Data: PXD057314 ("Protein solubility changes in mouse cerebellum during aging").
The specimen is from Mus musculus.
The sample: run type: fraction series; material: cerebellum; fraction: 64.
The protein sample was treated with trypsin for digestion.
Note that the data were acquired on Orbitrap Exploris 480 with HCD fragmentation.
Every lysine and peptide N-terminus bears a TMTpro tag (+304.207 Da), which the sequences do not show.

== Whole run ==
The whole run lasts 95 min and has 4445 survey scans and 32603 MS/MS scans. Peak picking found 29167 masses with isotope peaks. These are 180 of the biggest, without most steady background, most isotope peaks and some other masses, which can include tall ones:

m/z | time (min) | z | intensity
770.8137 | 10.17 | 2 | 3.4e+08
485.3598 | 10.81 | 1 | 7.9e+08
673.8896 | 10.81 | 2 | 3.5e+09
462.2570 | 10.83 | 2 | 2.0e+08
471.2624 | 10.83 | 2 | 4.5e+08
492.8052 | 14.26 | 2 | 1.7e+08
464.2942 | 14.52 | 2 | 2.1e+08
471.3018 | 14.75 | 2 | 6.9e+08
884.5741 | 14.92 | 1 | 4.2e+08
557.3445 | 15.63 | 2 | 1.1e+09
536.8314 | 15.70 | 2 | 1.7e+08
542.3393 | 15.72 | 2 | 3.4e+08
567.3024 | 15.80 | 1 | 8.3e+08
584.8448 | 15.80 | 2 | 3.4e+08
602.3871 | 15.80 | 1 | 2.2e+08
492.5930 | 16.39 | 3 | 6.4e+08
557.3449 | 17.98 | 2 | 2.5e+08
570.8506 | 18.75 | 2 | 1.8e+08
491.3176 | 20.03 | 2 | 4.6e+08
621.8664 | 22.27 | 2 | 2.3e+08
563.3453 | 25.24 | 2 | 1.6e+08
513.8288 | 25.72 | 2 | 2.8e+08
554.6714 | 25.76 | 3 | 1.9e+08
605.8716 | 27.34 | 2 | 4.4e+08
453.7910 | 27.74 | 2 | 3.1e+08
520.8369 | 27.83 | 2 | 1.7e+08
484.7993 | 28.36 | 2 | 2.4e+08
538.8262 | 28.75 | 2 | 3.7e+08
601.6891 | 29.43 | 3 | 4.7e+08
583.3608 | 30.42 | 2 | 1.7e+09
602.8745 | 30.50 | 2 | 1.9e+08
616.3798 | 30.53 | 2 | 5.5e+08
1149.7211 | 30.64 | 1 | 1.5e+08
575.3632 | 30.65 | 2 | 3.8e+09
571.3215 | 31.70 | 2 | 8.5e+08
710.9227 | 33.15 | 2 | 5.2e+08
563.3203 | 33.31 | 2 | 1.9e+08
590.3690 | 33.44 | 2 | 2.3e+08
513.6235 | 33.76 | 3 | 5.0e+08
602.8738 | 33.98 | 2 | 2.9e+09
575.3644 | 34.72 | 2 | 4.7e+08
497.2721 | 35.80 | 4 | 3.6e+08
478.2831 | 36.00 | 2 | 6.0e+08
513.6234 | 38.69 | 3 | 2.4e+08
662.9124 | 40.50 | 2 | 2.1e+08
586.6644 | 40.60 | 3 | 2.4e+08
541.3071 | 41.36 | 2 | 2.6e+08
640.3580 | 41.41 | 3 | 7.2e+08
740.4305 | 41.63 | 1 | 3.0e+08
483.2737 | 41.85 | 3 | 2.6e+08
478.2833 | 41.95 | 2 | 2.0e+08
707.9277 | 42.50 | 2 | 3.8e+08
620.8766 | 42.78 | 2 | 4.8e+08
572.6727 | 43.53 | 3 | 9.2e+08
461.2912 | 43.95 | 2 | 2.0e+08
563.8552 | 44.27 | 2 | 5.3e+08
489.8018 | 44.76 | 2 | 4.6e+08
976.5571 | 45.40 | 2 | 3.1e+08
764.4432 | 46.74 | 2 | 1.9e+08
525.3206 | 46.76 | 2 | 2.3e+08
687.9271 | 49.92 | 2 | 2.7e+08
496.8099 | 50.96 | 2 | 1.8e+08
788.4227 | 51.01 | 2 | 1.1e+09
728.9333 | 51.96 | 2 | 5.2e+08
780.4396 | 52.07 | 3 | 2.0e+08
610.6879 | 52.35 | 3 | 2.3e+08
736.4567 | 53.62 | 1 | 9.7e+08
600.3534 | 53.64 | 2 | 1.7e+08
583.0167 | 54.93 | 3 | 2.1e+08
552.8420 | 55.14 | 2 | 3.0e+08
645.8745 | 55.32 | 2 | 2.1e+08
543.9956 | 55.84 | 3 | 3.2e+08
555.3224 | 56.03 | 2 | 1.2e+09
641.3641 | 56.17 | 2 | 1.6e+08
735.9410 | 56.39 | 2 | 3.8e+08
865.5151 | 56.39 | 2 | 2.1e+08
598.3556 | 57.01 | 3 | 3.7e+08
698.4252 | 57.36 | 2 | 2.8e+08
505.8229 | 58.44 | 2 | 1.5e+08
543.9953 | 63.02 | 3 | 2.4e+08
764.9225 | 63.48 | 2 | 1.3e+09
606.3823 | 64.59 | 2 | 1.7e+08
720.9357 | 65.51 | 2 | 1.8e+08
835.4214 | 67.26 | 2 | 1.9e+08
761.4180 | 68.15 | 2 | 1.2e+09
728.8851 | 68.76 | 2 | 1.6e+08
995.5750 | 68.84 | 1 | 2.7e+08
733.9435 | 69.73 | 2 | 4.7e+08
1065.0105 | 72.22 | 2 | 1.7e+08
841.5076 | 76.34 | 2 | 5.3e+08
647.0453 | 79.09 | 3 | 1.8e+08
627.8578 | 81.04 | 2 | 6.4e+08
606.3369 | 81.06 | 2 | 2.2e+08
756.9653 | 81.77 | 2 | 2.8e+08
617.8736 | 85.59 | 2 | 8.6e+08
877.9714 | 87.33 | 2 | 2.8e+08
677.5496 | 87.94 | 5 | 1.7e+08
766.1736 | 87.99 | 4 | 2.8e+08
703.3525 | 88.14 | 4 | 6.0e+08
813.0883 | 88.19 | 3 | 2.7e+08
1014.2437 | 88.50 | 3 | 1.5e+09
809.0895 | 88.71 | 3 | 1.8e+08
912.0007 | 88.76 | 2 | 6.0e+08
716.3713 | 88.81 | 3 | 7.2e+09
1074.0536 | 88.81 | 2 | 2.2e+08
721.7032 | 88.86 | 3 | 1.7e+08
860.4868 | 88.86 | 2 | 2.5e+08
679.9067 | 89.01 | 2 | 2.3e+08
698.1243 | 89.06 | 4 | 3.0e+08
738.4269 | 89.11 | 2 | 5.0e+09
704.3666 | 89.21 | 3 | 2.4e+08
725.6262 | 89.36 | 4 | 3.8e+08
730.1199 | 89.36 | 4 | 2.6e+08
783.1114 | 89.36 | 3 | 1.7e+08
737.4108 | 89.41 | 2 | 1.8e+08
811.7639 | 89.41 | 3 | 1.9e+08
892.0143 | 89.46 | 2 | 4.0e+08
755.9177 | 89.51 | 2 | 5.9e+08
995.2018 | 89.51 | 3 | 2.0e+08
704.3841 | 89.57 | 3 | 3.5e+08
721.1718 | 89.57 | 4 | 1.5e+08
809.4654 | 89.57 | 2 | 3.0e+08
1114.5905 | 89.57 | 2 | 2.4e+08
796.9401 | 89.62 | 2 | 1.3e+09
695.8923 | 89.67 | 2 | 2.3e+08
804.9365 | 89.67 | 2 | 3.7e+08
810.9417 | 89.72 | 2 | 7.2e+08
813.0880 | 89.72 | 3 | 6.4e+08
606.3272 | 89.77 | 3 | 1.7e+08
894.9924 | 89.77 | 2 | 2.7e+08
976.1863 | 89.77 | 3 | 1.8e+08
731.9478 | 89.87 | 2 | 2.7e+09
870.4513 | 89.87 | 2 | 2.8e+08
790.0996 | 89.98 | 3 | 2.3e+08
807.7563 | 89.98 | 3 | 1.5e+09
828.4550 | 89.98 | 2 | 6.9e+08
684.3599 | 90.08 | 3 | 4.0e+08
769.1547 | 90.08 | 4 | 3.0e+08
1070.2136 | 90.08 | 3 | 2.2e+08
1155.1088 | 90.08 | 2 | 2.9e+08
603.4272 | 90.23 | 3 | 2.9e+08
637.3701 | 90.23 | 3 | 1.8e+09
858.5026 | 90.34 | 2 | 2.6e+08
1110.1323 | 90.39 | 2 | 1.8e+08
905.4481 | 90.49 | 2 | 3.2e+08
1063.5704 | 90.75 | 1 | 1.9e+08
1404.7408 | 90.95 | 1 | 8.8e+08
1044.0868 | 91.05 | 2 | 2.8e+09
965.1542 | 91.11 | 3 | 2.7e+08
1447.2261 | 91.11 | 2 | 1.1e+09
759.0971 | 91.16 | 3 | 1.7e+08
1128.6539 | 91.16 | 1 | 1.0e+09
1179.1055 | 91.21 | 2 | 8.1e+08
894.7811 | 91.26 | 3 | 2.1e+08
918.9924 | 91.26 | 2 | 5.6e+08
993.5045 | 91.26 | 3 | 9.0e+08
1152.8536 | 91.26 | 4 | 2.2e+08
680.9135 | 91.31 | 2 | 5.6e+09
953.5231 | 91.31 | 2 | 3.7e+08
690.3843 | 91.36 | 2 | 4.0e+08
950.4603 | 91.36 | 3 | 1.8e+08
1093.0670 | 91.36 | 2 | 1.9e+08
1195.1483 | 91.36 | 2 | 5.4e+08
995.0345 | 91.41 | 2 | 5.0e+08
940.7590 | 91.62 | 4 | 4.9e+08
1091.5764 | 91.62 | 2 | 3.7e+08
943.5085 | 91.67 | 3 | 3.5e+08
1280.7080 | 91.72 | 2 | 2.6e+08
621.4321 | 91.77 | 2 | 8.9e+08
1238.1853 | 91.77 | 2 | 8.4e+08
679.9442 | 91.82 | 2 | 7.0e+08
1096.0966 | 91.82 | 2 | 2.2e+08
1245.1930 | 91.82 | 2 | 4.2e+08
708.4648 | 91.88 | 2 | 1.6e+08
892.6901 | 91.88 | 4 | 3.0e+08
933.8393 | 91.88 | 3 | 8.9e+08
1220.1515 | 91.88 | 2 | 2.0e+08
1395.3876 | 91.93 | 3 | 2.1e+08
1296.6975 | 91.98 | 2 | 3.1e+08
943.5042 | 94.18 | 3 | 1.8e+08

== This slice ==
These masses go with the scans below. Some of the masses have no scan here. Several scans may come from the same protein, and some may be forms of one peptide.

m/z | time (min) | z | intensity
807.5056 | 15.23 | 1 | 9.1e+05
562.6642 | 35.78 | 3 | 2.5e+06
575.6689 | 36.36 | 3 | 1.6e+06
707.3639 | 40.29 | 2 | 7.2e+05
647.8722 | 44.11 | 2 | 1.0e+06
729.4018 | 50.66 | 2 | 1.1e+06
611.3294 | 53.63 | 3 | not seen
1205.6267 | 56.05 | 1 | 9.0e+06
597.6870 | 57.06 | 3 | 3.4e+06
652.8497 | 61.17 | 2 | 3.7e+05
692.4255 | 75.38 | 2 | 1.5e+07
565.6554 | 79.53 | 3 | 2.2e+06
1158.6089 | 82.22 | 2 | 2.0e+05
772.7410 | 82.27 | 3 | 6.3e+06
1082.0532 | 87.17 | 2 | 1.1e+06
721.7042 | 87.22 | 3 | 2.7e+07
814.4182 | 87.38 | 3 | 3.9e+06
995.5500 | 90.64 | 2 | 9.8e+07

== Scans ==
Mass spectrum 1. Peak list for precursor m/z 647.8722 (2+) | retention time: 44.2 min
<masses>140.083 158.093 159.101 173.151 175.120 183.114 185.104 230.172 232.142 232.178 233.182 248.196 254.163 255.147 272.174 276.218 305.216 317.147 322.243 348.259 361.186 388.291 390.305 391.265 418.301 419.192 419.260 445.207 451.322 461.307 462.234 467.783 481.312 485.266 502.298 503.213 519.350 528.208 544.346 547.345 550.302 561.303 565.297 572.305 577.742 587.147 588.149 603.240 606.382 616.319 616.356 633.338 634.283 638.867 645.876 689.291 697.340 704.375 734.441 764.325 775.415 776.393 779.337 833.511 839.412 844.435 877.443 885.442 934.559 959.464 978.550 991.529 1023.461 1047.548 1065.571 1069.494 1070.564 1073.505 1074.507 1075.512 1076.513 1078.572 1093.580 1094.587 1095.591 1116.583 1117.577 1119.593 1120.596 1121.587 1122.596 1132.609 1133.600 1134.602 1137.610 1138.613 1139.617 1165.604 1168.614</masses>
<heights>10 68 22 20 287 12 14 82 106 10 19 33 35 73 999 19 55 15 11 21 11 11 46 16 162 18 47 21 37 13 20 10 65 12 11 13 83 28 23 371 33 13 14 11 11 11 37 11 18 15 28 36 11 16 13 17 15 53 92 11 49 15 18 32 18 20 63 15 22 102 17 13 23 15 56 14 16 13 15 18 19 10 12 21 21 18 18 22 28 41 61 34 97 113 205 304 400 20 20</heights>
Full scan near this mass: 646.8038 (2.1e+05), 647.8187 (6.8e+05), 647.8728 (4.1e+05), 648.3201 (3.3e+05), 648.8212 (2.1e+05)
Fragment ions: y1 175.120; b1 418.301; y2 232.142; b4 734.441; b2 519.350; y1-NH3 158.093; y8 877.443; intact tag 305.216; a1 390.305; b5 833.511; b6 934.559; y4-NH3 445.207; y4 462.234; b3 606.382; parent-H2O++ 638.867; y7 776.393; int TSQ 317.147; y5 561.303; y3 361.186
Best candidate: LTSQVTEGR
Conf.: 99%
From: Mediator of DNA damage checkpoint protein 1 (Mdc1, Q5PSV9)

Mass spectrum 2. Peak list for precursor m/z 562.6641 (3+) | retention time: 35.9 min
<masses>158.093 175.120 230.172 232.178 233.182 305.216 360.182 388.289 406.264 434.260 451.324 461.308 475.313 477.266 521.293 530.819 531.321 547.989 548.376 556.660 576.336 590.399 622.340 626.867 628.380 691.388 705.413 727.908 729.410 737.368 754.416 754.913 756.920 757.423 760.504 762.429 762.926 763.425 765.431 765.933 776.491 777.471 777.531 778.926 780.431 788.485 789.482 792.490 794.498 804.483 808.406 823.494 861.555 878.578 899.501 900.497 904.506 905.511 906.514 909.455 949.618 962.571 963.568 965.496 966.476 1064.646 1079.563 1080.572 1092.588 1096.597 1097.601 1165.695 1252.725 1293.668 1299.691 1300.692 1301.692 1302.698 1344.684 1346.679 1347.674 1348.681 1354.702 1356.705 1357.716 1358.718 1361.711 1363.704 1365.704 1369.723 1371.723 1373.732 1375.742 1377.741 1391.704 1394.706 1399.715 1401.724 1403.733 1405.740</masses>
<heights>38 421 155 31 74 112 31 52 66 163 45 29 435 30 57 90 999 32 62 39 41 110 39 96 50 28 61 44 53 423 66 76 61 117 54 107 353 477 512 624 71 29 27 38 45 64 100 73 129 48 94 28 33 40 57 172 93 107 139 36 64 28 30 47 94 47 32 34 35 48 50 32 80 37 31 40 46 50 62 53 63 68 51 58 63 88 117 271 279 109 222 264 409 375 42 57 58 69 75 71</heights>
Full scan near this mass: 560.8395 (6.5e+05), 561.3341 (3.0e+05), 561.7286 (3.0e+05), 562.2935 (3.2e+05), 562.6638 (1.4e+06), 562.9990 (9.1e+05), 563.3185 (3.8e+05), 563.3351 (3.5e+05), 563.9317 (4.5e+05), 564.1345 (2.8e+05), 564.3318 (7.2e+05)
Fragment ions: y6++ 475.313; b4 737.368; y1 175.120; b1 434.260; intact tag 305.216; y2-NH3 590.399; y9++ 626.867; b7 966.476; b5 808.406; y9 1252.725; a1 406.264; y6 949.618; b2 521.293; y4-NH3 760.504; y7 1064.646; y5 878.578; b3 622.340; parent-H2O+++ 556.660; y1-NH3 158.093; b6 909.455; b8 isotope 1080.572; y5-NH3 861.555; b8 1079.563; y8 1165.695; y4 777.531
Best candidate: ESTDATGLKR
Conf.: 99%
From: DDHD domain containing 1 (Ddhd1, F8WIJ5)

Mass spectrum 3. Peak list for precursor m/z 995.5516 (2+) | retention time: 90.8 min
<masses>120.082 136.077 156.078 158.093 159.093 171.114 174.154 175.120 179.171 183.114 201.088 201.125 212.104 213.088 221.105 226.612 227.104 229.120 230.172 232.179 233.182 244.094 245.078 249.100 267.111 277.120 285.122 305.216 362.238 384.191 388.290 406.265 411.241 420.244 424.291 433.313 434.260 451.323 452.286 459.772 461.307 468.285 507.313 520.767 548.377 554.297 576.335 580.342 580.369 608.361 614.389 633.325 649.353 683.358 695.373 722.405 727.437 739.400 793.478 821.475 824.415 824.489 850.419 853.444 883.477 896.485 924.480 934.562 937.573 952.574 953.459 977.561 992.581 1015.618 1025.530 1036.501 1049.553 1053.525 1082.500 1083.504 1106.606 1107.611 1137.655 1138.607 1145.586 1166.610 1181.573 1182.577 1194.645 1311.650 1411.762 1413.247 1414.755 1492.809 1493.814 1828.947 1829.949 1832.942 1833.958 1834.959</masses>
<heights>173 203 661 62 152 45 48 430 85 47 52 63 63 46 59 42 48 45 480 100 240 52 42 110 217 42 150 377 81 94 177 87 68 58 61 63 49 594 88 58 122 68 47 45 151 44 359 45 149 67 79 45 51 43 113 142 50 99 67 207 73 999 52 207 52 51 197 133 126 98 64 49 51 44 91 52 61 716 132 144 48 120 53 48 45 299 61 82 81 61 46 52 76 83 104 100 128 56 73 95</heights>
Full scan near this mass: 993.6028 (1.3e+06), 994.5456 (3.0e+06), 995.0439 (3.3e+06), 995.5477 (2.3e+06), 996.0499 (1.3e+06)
Fragment ions: y4 824.489; b7 1053.525; y1 451.323; intact tag 305.216; b3 576.335; b8 1166.610; b5 853.444; Imm-Y 136.077; b6 924.480; Imm-F 120.082; y2 580.369; y5 937.573; b2 461.307; b4 739.400; a7 1025.530; b1 362.238; y9 1414.755; a2 433.313; y7 1137.655; b7-NH3 1036.501; a6 896.485; y3 727.437; a8 1138.607
Best candidate: GVDYNAEIPFEK
Conf.: 99%
From: Cell division cycle 5-like protein (Cdc5l, Q6A068)

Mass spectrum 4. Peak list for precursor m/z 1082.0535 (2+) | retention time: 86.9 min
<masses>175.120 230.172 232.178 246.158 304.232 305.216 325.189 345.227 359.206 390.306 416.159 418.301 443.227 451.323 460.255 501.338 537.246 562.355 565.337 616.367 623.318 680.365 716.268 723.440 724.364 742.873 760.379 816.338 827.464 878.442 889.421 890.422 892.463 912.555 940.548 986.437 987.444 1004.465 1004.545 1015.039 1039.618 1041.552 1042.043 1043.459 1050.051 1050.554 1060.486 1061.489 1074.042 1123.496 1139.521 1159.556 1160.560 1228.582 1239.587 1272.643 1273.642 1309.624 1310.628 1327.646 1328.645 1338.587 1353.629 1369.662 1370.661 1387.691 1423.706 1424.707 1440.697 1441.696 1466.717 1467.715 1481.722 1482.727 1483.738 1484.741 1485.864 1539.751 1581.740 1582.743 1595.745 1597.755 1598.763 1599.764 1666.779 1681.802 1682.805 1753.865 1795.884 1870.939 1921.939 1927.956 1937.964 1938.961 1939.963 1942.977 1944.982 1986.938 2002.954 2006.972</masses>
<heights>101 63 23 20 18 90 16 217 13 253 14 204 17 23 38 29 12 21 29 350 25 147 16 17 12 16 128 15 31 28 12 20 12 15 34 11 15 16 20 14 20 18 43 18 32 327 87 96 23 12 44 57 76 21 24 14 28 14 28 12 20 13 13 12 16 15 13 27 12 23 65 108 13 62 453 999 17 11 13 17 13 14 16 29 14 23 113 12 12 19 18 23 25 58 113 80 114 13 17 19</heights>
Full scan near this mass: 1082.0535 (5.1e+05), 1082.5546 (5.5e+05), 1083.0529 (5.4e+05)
Fragment ions: y13 1483.738; b3-CH4SO 616.367; a1 390.306; y3 345.227; b1 418.301; b3 680.365; y6 760.379; y13-NH3 isotope 1467.715; y1 175.120; y9 isotope 1061.489; intact tag 305.216; y9 1060.486; y10 isotope 1160.560; y13-NH3 1466.717; y10 1159.556; y4 460.255; b6-CH4SO 940.548; parent-CH4SO++ 1050.051; b5-CH4SO 827.464; y14 isotope 1599.764; b2-CH4SO 501.338; b2 565.337; y5 623.318; y15-CH4SO 1681.802; y2 246.158; b7-CH4SO 1039.618; b6 1004.545; y9-NH3 1043.459; y14-NH3 isotope 1582.743; y4-NH3 443.227; int PNI 325.189; y14 1598.763; y12-NH3 isotope 1370.661; y11 1272.643; int HYD 416.159; y14-NH3 1581.740; y7 889.421; y12-NH3 1369.662; y8-NH3 986.437
Best candidate: IM(ox)DPNIVGNEHYDVAR
Conf.: 99%
From: ATP synthase F(1) complex catalytic subunit beta, mitochondrial (Atp5f1b, P56480)

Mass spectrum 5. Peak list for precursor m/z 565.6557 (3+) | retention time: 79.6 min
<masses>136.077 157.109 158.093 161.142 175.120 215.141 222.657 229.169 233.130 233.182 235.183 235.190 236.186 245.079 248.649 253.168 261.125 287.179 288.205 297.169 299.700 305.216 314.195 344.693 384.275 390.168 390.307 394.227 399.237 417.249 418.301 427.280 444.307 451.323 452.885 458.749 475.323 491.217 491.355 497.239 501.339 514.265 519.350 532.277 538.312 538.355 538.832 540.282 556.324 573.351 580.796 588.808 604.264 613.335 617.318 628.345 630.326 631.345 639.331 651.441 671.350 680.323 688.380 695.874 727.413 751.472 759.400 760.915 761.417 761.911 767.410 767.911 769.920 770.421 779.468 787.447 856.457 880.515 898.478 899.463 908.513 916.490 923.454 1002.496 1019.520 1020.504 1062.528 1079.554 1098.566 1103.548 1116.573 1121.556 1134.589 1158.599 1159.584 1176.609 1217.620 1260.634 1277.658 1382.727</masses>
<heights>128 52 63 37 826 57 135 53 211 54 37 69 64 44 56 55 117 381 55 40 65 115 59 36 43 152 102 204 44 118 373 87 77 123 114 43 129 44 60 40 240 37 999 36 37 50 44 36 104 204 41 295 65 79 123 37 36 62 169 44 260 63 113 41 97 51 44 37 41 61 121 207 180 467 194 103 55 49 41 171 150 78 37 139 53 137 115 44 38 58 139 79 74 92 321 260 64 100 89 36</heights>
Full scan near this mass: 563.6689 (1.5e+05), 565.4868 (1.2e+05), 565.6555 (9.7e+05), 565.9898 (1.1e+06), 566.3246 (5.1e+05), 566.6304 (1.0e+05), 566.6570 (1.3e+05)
Fragment ions: b2 519.350; y1 175.120; y6-NH3 770.421; y4++ 287.179; b1 418.301; y9-NH3 1159.584; y9++ 588.808; y9 1176.609; y5-NH3 671.350; b2-H2O 501.339; int PY-CO 233.130; y6++ 394.227; y4 573.351; b4 779.468; y7-NH3 899.463; y10++ 639.331; int PYE 390.168; b5 908.513; y3++ 222.657; Imm-Y 136.077; int PY 261.125; intact tag 305.216; y8-NH3 1062.528; y5 688.380; y4-NH3 556.324; y6 787.447; a1 390.307; y10-NH3 1260.634; y9-H2O 1158.599; y10 1277.658; y3-NH3 427.280; y7 916.490; y3 444.307; int PYEVD 604.264; y1-NH3 158.093; a2 491.355; y2-NH3 314.195; y1-H2O 157.109; a4 751.472; a5 880.515; int TPYE 491.217; y8 1079.554; int DE 245.079; int ELR 399.237; y7++ 458.749; y7-H2O 898.478; int DELR 514.265; y10-H2O++ 630.326; y5++ 344.693; y8++ 540.282
Best candidate: LTPYEVDELRR
Conf.: 99%
From: Probable ATP-dependent RNA helicase DDX17 (Ddx17, Q501J6)

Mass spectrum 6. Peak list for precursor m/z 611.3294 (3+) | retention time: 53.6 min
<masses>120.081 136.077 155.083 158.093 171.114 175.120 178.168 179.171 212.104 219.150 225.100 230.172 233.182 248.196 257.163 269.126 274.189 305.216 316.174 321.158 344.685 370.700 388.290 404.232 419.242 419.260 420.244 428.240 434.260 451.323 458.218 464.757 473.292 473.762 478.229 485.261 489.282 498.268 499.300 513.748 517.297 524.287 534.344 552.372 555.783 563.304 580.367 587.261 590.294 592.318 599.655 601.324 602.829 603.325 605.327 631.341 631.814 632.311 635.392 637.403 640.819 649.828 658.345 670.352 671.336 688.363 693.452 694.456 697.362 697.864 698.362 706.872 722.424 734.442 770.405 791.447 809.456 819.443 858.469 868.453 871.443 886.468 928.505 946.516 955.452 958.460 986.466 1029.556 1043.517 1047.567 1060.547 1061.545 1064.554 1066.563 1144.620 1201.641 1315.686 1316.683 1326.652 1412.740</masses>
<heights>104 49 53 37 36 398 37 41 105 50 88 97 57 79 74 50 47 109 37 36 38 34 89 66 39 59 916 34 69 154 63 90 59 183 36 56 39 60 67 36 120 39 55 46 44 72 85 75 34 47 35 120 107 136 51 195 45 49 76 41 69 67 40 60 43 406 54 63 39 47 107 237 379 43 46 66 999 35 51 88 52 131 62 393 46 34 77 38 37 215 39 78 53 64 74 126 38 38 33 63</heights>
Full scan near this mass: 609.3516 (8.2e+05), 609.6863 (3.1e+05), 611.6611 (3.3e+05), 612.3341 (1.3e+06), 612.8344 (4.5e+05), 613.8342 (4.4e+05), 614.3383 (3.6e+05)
Fragment ions: y7 809.456; b1 420.244; b4 688.363; y1 175.120; y8 946.516; y6 722.424; y13++ 706.872; y9 1047.567; b3 631.341; y8++ 473.762; b6 886.468; y11 1201.641; y11++ 601.324; b2 517.297; intact tag 305.216; y13-NH3++ 698.362; int PN 212.104; Imm-F 120.081; y8-H2O++ 464.757; int HS 225.100; b6-H2O 868.453; y5 635.392; y2-NH3 257.163; y10 1144.620; b10-H2O++ 640.819; b10++ 649.828; y3-NH3 404.232; y7-H2O 791.447; y13 1412.740; y8-H2O 928.505; b4-H2O 670.352; y4 534.344; int GP 155.083; a6 858.469; parent-H2O+++ 605.327; int PNG 269.126; y11-H2O++ 592.318; y2 274.189; y13-H2O++ 697.864; b8++ 555.783; b4-NH3 671.336; y12++ 658.345; b11-H2O++ 697.362; y9++ 524.287; y12 isotope 1316.683; y9-H2O 1029.556; y12 1315.686; y1-NH3 158.093; b9-H2O++ 590.294
Best candidate: DPNGPTHSSTLFVR
Conf.: 99%
From: Telomeric repeat-binding factor 2-interacting protein 1 (Terf2ip, Q91VL8)

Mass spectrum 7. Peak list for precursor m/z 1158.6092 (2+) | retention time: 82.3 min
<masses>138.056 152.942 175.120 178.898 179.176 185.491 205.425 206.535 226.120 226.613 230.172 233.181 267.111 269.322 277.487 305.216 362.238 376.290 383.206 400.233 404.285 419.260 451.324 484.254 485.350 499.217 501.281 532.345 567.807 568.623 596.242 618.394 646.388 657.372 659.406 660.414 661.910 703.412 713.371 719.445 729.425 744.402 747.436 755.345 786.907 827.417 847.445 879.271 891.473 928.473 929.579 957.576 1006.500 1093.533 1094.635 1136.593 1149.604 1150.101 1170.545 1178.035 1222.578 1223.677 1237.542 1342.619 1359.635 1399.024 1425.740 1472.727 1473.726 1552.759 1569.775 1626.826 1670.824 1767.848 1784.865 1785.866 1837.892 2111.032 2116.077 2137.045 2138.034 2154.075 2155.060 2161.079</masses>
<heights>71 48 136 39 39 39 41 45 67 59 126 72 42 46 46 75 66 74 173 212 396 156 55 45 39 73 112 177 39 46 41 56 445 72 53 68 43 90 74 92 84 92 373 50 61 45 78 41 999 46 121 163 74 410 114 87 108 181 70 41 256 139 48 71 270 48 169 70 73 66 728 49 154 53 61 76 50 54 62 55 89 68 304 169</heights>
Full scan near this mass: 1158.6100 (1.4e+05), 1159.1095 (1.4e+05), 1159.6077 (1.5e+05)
Fragment ions: y8 891.473; y14 1569.775; b4 646.388; y10 1093.533; b5 747.436; y12 1359.635; y11 1222.578; y3 400.233; parent-NH3++ 1150.101; b3 532.345; y3-NH3 383.206; b11 1425.740; b7 957.576; b2 419.260; y15 1670.824; b9 1223.677; y1 175.120; a7 929.579; b8 1094.635; y4 501.281; parent-H2O++ 1149.604; y7 744.402; a5 719.445; b5-H2O 729.425; y16 isotope 1785.866; intact tag 305.216; b11++ 713.371; y9 1006.500; y13 isotope 1473.726; y6 657.372; y12-NH3 1342.619; y13 1472.727; int PQ 226.120; y14-NH3 1552.759; b1 362.238; b12++ 786.907; y16 1784.865; a4 618.394; y16-NH3 1767.848; y4-NH3 484.254; int HE 267.111
Best candidate: GGLNTPLHESDFSGVTPQR
Conf.: 99%
From: Cell division cycle 5-like protein (Cdc5l, Q6A068)

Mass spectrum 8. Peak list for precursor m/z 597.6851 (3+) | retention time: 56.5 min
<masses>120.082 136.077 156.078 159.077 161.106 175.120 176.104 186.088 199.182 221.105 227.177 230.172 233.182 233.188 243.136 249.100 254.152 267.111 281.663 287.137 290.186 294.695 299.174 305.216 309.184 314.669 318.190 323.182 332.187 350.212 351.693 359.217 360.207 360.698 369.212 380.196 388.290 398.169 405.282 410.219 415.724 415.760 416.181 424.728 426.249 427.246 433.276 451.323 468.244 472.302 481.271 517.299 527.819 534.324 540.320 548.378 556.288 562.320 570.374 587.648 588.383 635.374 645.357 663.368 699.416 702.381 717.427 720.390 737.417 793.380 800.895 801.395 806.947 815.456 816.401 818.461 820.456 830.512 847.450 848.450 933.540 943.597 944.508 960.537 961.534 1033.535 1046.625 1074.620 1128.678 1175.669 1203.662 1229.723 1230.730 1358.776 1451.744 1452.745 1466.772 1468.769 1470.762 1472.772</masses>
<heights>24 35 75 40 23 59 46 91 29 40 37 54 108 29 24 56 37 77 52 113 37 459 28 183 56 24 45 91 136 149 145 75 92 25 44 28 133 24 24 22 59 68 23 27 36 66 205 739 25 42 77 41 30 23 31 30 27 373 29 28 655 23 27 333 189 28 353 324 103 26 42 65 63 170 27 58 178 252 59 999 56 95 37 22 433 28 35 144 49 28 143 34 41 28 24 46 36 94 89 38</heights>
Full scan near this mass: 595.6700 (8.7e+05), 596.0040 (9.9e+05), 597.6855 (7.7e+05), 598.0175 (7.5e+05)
Fragment ions: b5 848.450; y1 451.323; y2 588.383; y2++ 294.695; b6 961.534; b2 562.320; y3 717.427; b3 663.368; b4 720.390; y4 830.512; b1 433.276; y3-H2O 699.416; intact tag 305.216; a5 820.456; y3-H2O++ 350.212; b7 1074.620; b8 1203.662; int TGQ 287.137; y5 943.597; int GQ 186.088; int EH 267.111; y3++ 359.217; y4++ 415.760; int EH-H2O 249.100; a6 933.540; y7 1128.678; y5++ 472.302; y8 isotope 1230.730; int TG 159.077; b6-NH3 944.508; int LL 227.177; a7 1046.625; y8 1229.723; y6-NH3++ 527.819; y2-H2O 570.374; int LL-CO 199.182; a8 1175.669; int GQL 299.174; b4-H2O 702.381; int LEH 380.196; y9 1358.776; b3-H2O 645.357; a1 405.282; int LE 243.136; a3 635.374; a2 534.324; int ETGQ 416.181
Best candidate: QETGQLLEHK
Conf.: 99%
From: Aldehyde dehydrogenase family 3 member B1 (Aldh3b1, Q80VQ0)

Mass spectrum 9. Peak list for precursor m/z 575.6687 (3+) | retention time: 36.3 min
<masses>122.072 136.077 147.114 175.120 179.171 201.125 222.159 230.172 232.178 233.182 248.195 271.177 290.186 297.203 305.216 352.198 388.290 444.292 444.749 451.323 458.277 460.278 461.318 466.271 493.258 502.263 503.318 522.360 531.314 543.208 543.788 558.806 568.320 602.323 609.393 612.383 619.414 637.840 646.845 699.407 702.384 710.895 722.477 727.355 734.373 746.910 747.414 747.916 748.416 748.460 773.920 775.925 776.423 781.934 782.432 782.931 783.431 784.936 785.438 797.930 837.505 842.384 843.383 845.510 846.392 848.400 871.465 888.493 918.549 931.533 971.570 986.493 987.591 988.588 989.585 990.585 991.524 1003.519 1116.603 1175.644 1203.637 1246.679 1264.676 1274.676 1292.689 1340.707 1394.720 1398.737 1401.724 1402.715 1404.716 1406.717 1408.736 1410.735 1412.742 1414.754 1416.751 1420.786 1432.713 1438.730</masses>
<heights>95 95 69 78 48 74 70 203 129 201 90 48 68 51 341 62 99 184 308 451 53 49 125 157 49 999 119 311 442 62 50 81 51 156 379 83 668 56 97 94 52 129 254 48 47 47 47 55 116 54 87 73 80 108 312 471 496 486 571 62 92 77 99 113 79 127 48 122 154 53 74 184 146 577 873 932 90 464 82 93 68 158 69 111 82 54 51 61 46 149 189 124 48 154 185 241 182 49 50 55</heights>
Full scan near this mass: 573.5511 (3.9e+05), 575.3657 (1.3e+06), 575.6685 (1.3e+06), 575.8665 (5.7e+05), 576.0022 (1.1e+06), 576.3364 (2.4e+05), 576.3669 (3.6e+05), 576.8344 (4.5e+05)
Fragment ions: b7++ 502.263; b7 1003.519; y1 451.323; y3 609.393; intact tag 305.216; y2 522.360; b6++ 444.749; y4 722.477; b7-NH3 986.493; a10 1246.679; b9++ 602.323; b1 461.318; b6 888.493; b10 1274.676; a9 1175.644; y5 837.505; b3-NH3 612.383; b8 1116.603; b8++ 558.806; y10 1264.676; b9 1203.637; int PASGDD 543.208; b10++ 637.840; b7-H2O++ 493.258; b2-NH3++ 271.177; b6-NH3 871.465
Best candidate: RPASGDDLSAK
Conf.: 99%
From: DCN1-like protein 4 (Dcun1d4, Q8CCA0)

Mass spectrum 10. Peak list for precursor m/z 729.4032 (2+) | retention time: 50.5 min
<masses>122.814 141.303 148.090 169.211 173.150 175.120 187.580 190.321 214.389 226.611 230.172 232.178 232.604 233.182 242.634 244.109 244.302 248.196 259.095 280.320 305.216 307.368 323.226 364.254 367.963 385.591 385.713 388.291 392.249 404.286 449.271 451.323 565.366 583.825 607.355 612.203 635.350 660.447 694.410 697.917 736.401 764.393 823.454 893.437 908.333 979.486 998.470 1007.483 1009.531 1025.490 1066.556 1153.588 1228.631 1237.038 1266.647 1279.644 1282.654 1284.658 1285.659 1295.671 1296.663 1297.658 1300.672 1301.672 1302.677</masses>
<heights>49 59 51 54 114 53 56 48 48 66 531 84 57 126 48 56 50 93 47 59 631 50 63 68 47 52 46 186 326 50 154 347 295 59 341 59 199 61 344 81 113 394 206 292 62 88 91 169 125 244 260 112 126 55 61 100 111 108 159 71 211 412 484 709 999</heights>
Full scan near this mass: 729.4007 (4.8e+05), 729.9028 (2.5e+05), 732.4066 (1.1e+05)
Fragment ions: intact tag 305.216; b4 764.393; y1 451.323; y3 694.410; a3 607.355; b1 392.249; y2 565.366; b5 893.437; y6 1066.556; y4 823.454; b3 635.350; b6 1007.483; b2 449.271; y5 1009.531; a4 736.401; a6 979.486; a1 364.254
Best candidate: SGWEENK
Conf.: 99%
From: Pre-mRNA cleavage complex 2 protein Pcf11 (Pcf11, G3X9Z4)

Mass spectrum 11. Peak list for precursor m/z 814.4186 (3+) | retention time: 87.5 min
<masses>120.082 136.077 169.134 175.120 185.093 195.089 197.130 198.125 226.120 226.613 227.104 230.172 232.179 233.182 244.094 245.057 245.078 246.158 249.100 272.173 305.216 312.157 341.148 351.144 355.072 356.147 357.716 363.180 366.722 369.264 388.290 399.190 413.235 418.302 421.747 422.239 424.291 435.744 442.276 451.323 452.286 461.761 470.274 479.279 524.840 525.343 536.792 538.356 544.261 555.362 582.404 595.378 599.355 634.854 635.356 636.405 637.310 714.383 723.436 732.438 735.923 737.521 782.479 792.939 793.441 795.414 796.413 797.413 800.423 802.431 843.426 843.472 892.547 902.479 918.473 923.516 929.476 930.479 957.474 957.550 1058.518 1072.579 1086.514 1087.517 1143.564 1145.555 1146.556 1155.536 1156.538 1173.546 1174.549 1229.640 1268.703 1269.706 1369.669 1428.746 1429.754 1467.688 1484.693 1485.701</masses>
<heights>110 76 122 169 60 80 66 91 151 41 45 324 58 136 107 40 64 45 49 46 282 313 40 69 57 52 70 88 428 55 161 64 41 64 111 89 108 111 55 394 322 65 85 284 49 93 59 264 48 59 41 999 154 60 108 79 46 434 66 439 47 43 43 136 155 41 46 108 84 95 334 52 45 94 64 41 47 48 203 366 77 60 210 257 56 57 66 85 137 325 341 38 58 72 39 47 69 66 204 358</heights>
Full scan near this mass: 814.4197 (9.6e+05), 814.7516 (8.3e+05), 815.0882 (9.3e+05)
Fragment ions: y3 595.378; y4 732.438; b3 714.383; y4++ 366.722; y1 451.323; y6 957.550; b10 isotope 1485.701; b7 isotope 1174.549; b4 843.426; b7 1173.546; b1 452.286; int PVD 312.157; y6++ 479.279; intact tag 305.216; y2 538.356; b6 isotope 1087.517; b6 1086.514; b10 1484.693; b5 957.474; b2 599.355; int PQ 226.120; int PV-CO 169.134; y5-H2O++ 421.747; Imm-F 120.082; a1 424.291; int EN 244.094; int PQ-CO 198.125; y5-NH3++ 422.239; int PQH 363.180; b7-H2O 1155.536; y6-H2O++ 470.274; int HG 195.089; a6 1058.518; y9 isotope 1269.706; y4-H2O++ 357.716; a7 isotope 1146.556; int PV 197.130; int SPVD 399.190; int DE 245.078; int SP 185.093; y9++ 634.854; y7 1072.579; y7++ 536.792; y9 1268.703; a7 1145.555; y5-NH3 843.472; a5 isotope 930.479; a5 929.476; int DPQ 341.148; b9 1369.669
Best candidate: FFDENESPVDPQHGSK
Conf.: 99%
From: Protein GOLM2 (Golm2, Q6P2L7)

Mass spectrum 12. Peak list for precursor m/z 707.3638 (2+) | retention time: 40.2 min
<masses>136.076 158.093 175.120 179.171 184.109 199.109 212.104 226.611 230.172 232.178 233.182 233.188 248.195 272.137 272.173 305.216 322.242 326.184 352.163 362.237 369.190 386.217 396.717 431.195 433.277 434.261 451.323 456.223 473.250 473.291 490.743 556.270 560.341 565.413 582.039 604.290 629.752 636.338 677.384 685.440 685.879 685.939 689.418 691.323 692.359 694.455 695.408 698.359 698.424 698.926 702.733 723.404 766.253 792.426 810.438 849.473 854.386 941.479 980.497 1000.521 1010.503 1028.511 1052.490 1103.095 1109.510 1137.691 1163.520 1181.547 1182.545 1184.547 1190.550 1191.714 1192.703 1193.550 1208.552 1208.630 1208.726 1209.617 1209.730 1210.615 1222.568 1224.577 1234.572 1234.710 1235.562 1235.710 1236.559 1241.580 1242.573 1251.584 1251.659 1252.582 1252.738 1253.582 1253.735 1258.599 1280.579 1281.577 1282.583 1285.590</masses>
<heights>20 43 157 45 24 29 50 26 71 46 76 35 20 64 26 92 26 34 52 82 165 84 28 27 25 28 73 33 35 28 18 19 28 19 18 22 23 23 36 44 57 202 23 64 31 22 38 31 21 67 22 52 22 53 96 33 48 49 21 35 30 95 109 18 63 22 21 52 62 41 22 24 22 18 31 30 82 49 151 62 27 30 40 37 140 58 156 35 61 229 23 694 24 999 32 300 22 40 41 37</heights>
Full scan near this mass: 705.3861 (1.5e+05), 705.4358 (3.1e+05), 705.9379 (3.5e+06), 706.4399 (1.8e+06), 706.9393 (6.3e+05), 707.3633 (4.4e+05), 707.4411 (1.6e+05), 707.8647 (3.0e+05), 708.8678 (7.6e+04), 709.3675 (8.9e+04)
Fragment ions: y3-NH3 369.190; y1 175.120; y9 1052.490; b5 810.438; b7 1028.511; intact tag 305.216; y3 386.217; b1 362.237; y2-NH3 272.137; y6 691.323; b5-H2O 792.426; b4 723.404; b6 941.479; y7 854.386; y1-NH3 158.093; a4 695.408; y4 473.250; a7 1000.521; y4-NH3 456.223; parent-H2O++ 698.359; b7-H2O 1010.503; b3 560.341; y5 604.290; Imm-Y 136.076
Best candidate: GPTYSMSPNR
Conf.: 99%
From: TRAF-type zinc finger domain-containing protein 1 (Trafd1, Q3UDK1)

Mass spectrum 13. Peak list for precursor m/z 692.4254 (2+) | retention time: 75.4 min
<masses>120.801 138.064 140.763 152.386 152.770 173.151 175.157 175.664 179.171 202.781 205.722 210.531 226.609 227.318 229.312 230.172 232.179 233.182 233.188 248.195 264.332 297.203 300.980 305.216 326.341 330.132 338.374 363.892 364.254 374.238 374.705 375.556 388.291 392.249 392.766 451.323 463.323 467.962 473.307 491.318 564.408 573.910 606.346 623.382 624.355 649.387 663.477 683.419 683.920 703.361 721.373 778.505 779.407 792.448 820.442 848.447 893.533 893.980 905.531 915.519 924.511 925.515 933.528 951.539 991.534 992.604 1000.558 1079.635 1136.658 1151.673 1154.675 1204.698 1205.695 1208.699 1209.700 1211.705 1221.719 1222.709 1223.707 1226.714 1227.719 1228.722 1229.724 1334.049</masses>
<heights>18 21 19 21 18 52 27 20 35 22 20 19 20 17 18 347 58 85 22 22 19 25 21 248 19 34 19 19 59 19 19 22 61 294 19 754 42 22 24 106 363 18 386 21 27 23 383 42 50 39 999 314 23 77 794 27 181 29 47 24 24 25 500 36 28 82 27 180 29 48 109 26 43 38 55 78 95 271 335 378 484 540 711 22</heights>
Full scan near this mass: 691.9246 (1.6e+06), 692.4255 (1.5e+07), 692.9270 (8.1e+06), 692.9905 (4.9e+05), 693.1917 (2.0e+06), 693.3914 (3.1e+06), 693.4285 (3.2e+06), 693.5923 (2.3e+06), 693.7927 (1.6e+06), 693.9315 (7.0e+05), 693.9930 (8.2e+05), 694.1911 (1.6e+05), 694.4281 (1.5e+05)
Fragment ions: b4 721.373; b5 820.442; y1 451.323; b6 933.528; b3 606.346; y3 663.477; y2 564.408; y4 778.505; b1 392.249; intact tag 305.216; y5 893.533; b2 491.318; y6 992.604; a5 792.448; a1 364.254; parent-H2O++ isotope 683.920; a6 905.531; a2 463.323; parent-H2O++ 683.419; b4-H2O 703.361; int VDD 330.132; b6-H2O 915.519; b2-H2O 473.307
Best candidate: SVDDVIK
Conf.: 99%
From: Aldehyde dehydrogenase 1A1 (Aldh1a1, P24549)

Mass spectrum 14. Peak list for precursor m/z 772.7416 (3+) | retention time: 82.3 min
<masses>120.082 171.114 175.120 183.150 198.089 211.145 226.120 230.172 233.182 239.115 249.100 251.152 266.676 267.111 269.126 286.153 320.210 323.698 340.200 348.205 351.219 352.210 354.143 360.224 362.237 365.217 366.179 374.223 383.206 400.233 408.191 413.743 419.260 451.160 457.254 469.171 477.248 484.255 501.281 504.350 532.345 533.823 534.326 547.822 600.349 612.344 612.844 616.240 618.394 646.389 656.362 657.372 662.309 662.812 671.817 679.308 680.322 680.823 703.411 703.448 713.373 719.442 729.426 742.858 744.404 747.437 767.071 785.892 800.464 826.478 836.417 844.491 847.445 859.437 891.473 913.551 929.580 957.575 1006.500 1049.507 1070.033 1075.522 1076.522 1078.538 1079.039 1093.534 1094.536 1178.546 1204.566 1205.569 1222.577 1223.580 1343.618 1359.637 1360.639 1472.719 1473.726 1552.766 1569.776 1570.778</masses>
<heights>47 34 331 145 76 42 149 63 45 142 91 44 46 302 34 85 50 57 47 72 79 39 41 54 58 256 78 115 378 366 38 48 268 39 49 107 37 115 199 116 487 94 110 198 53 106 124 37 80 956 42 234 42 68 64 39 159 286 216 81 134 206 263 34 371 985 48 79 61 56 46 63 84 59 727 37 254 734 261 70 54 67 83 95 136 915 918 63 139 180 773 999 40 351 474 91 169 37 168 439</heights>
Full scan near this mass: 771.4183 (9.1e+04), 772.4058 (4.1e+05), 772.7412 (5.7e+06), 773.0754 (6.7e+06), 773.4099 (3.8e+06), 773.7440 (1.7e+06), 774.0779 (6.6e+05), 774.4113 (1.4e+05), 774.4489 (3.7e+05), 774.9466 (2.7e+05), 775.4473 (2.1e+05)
The same neutral mass as scan 7, at another charge and at about the same time. Recurring here: that scan's y7, y8, y9, y10, y11, y12, y13 and y14.
Fragment ions: y11 isotope 1223.580; b5 747.437; b4 646.389; y10 isotope 1094.536; y10 1093.534; y11 1222.577; b7 957.575; y8 891.473; b3 532.345; y12 isotope 1360.639; y3-NH3 383.206; y7 744.404; y3 400.233; y12 1359.637; y1 175.120; int HE 267.111; b2 419.260; b5-H2O 729.426; y9 1006.500; a7 929.580; y6 657.372; a5 719.442; y4 501.281; b8++ 547.822; y11-H2O isotope 1205.569; y14 1569.776; y12++ 680.322; int PQ 226.120; int PL-CO 183.150; int HE-CO 239.115; y11-H2O 1204.566; b11++ 713.373; b9++ isotope 612.844; a3 504.350; y4-NH3 484.255; int HESD 469.171; b9++ 612.344; int HE-H2O 249.100; y13 1472.719; y2-NH3 286.153; y10-H2O isotope 1076.522; a4 618.394; int PLH 348.205; y10-H2O 1075.522; b6 844.491; b1 362.237; b6-H2O 826.478; y5 600.349; parent-NH3+++ 767.071; Imm-F 120.082; int LH 251.152; int PL 211.145; int HES 354.143; int PLHESD 679.308; int PLHE 477.248; int GL 171.114
Best candidate: GGLNTPLHESDFSGVTPQR
Conf.: 99%
From: Cell division cycle 5-like protein (Cdc5l, Q6A068)

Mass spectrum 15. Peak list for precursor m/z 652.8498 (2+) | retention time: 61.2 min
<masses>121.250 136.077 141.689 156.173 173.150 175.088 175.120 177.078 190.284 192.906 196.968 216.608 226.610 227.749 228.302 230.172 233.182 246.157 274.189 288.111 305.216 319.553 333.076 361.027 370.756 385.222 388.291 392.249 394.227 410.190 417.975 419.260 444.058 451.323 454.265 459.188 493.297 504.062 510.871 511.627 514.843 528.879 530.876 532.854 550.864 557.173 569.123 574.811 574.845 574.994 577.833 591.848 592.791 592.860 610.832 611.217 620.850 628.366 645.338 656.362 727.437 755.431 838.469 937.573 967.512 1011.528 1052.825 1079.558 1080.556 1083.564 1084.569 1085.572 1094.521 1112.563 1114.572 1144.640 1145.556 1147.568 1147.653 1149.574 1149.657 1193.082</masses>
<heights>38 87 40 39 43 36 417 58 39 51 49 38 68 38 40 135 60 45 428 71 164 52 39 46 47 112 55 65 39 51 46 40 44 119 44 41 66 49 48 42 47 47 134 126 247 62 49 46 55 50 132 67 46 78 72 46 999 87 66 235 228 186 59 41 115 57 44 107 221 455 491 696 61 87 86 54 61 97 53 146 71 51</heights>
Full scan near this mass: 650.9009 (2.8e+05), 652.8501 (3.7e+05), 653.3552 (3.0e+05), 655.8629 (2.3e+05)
Fragment ions: parent-CH4SO++ 620.850; y2 274.189; y1 175.120; b3 656.362; a4 727.437; b4 755.431; intact tag 305.216; b6-CH4SO 967.512; y3-H2O 385.222; Imm-Y 136.077; a3 628.366; b7-H2O 1112.563; b2 493.297; b1 392.249; b5-CH4SO 838.469
Best candidate: STYVM(ox)EVR
Conf.: 98%
From: Kinectin (Ktn1, Q61595)

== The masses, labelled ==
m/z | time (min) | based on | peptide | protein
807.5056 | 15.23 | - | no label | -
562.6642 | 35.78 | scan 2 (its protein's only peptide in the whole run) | ESTDATGLKR | Ddhd1 (rests on one peptide)
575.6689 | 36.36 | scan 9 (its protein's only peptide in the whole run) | RPASGDDLSAK | Dcun1d4 (rests on one peptide)
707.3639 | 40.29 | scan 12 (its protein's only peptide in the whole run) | GPTYSMSPNR | Trafd1 (rests on one peptide)
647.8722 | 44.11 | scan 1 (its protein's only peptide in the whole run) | LTSQVTEGR | Mdc1 (rests on one peptide)
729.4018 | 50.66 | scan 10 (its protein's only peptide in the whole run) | SGWEENK | Pcf11 (rests on one peptide)
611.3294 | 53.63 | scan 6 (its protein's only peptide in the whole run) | DPNGPTHSSTLFVR | Terf2ip (rests on one peptide)
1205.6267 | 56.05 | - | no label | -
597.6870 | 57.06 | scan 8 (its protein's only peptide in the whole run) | QETGQLLEHK | Aldh3b1 (rests on one peptide)
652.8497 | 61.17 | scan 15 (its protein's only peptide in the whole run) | STYVM(ox)EVR | Ktn1 (rests on one peptide)
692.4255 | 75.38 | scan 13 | SVDDVIK | Aldh1a1
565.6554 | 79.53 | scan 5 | LTPYEVDELRR | Ddx17
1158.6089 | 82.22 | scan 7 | GGLNTPLHESDFSGVTPQR | Cdc5l
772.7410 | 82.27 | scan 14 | GGLNTPLHESDFSGVTPQR | Cdc5l
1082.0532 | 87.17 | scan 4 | IM(ox)DPNIVGNEHYDVAR | Atp5f1b
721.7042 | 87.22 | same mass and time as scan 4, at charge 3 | IM(ox)DPNIVGNEHYDVAR | Atp5f1b
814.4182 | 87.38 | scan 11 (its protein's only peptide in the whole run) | FFDENESPVDPQHGSK | Golm2 (rests on one peptide)
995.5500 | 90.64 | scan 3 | GVDYNAEIPFEK | Cdc5l

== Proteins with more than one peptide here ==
- Scans 3, 7 and 14: 2 peptides of Cell division cycle 5-like protein (Cdc5l, Q6A068). These scans cover residues 207-218 and 381-399 of its 802 residues.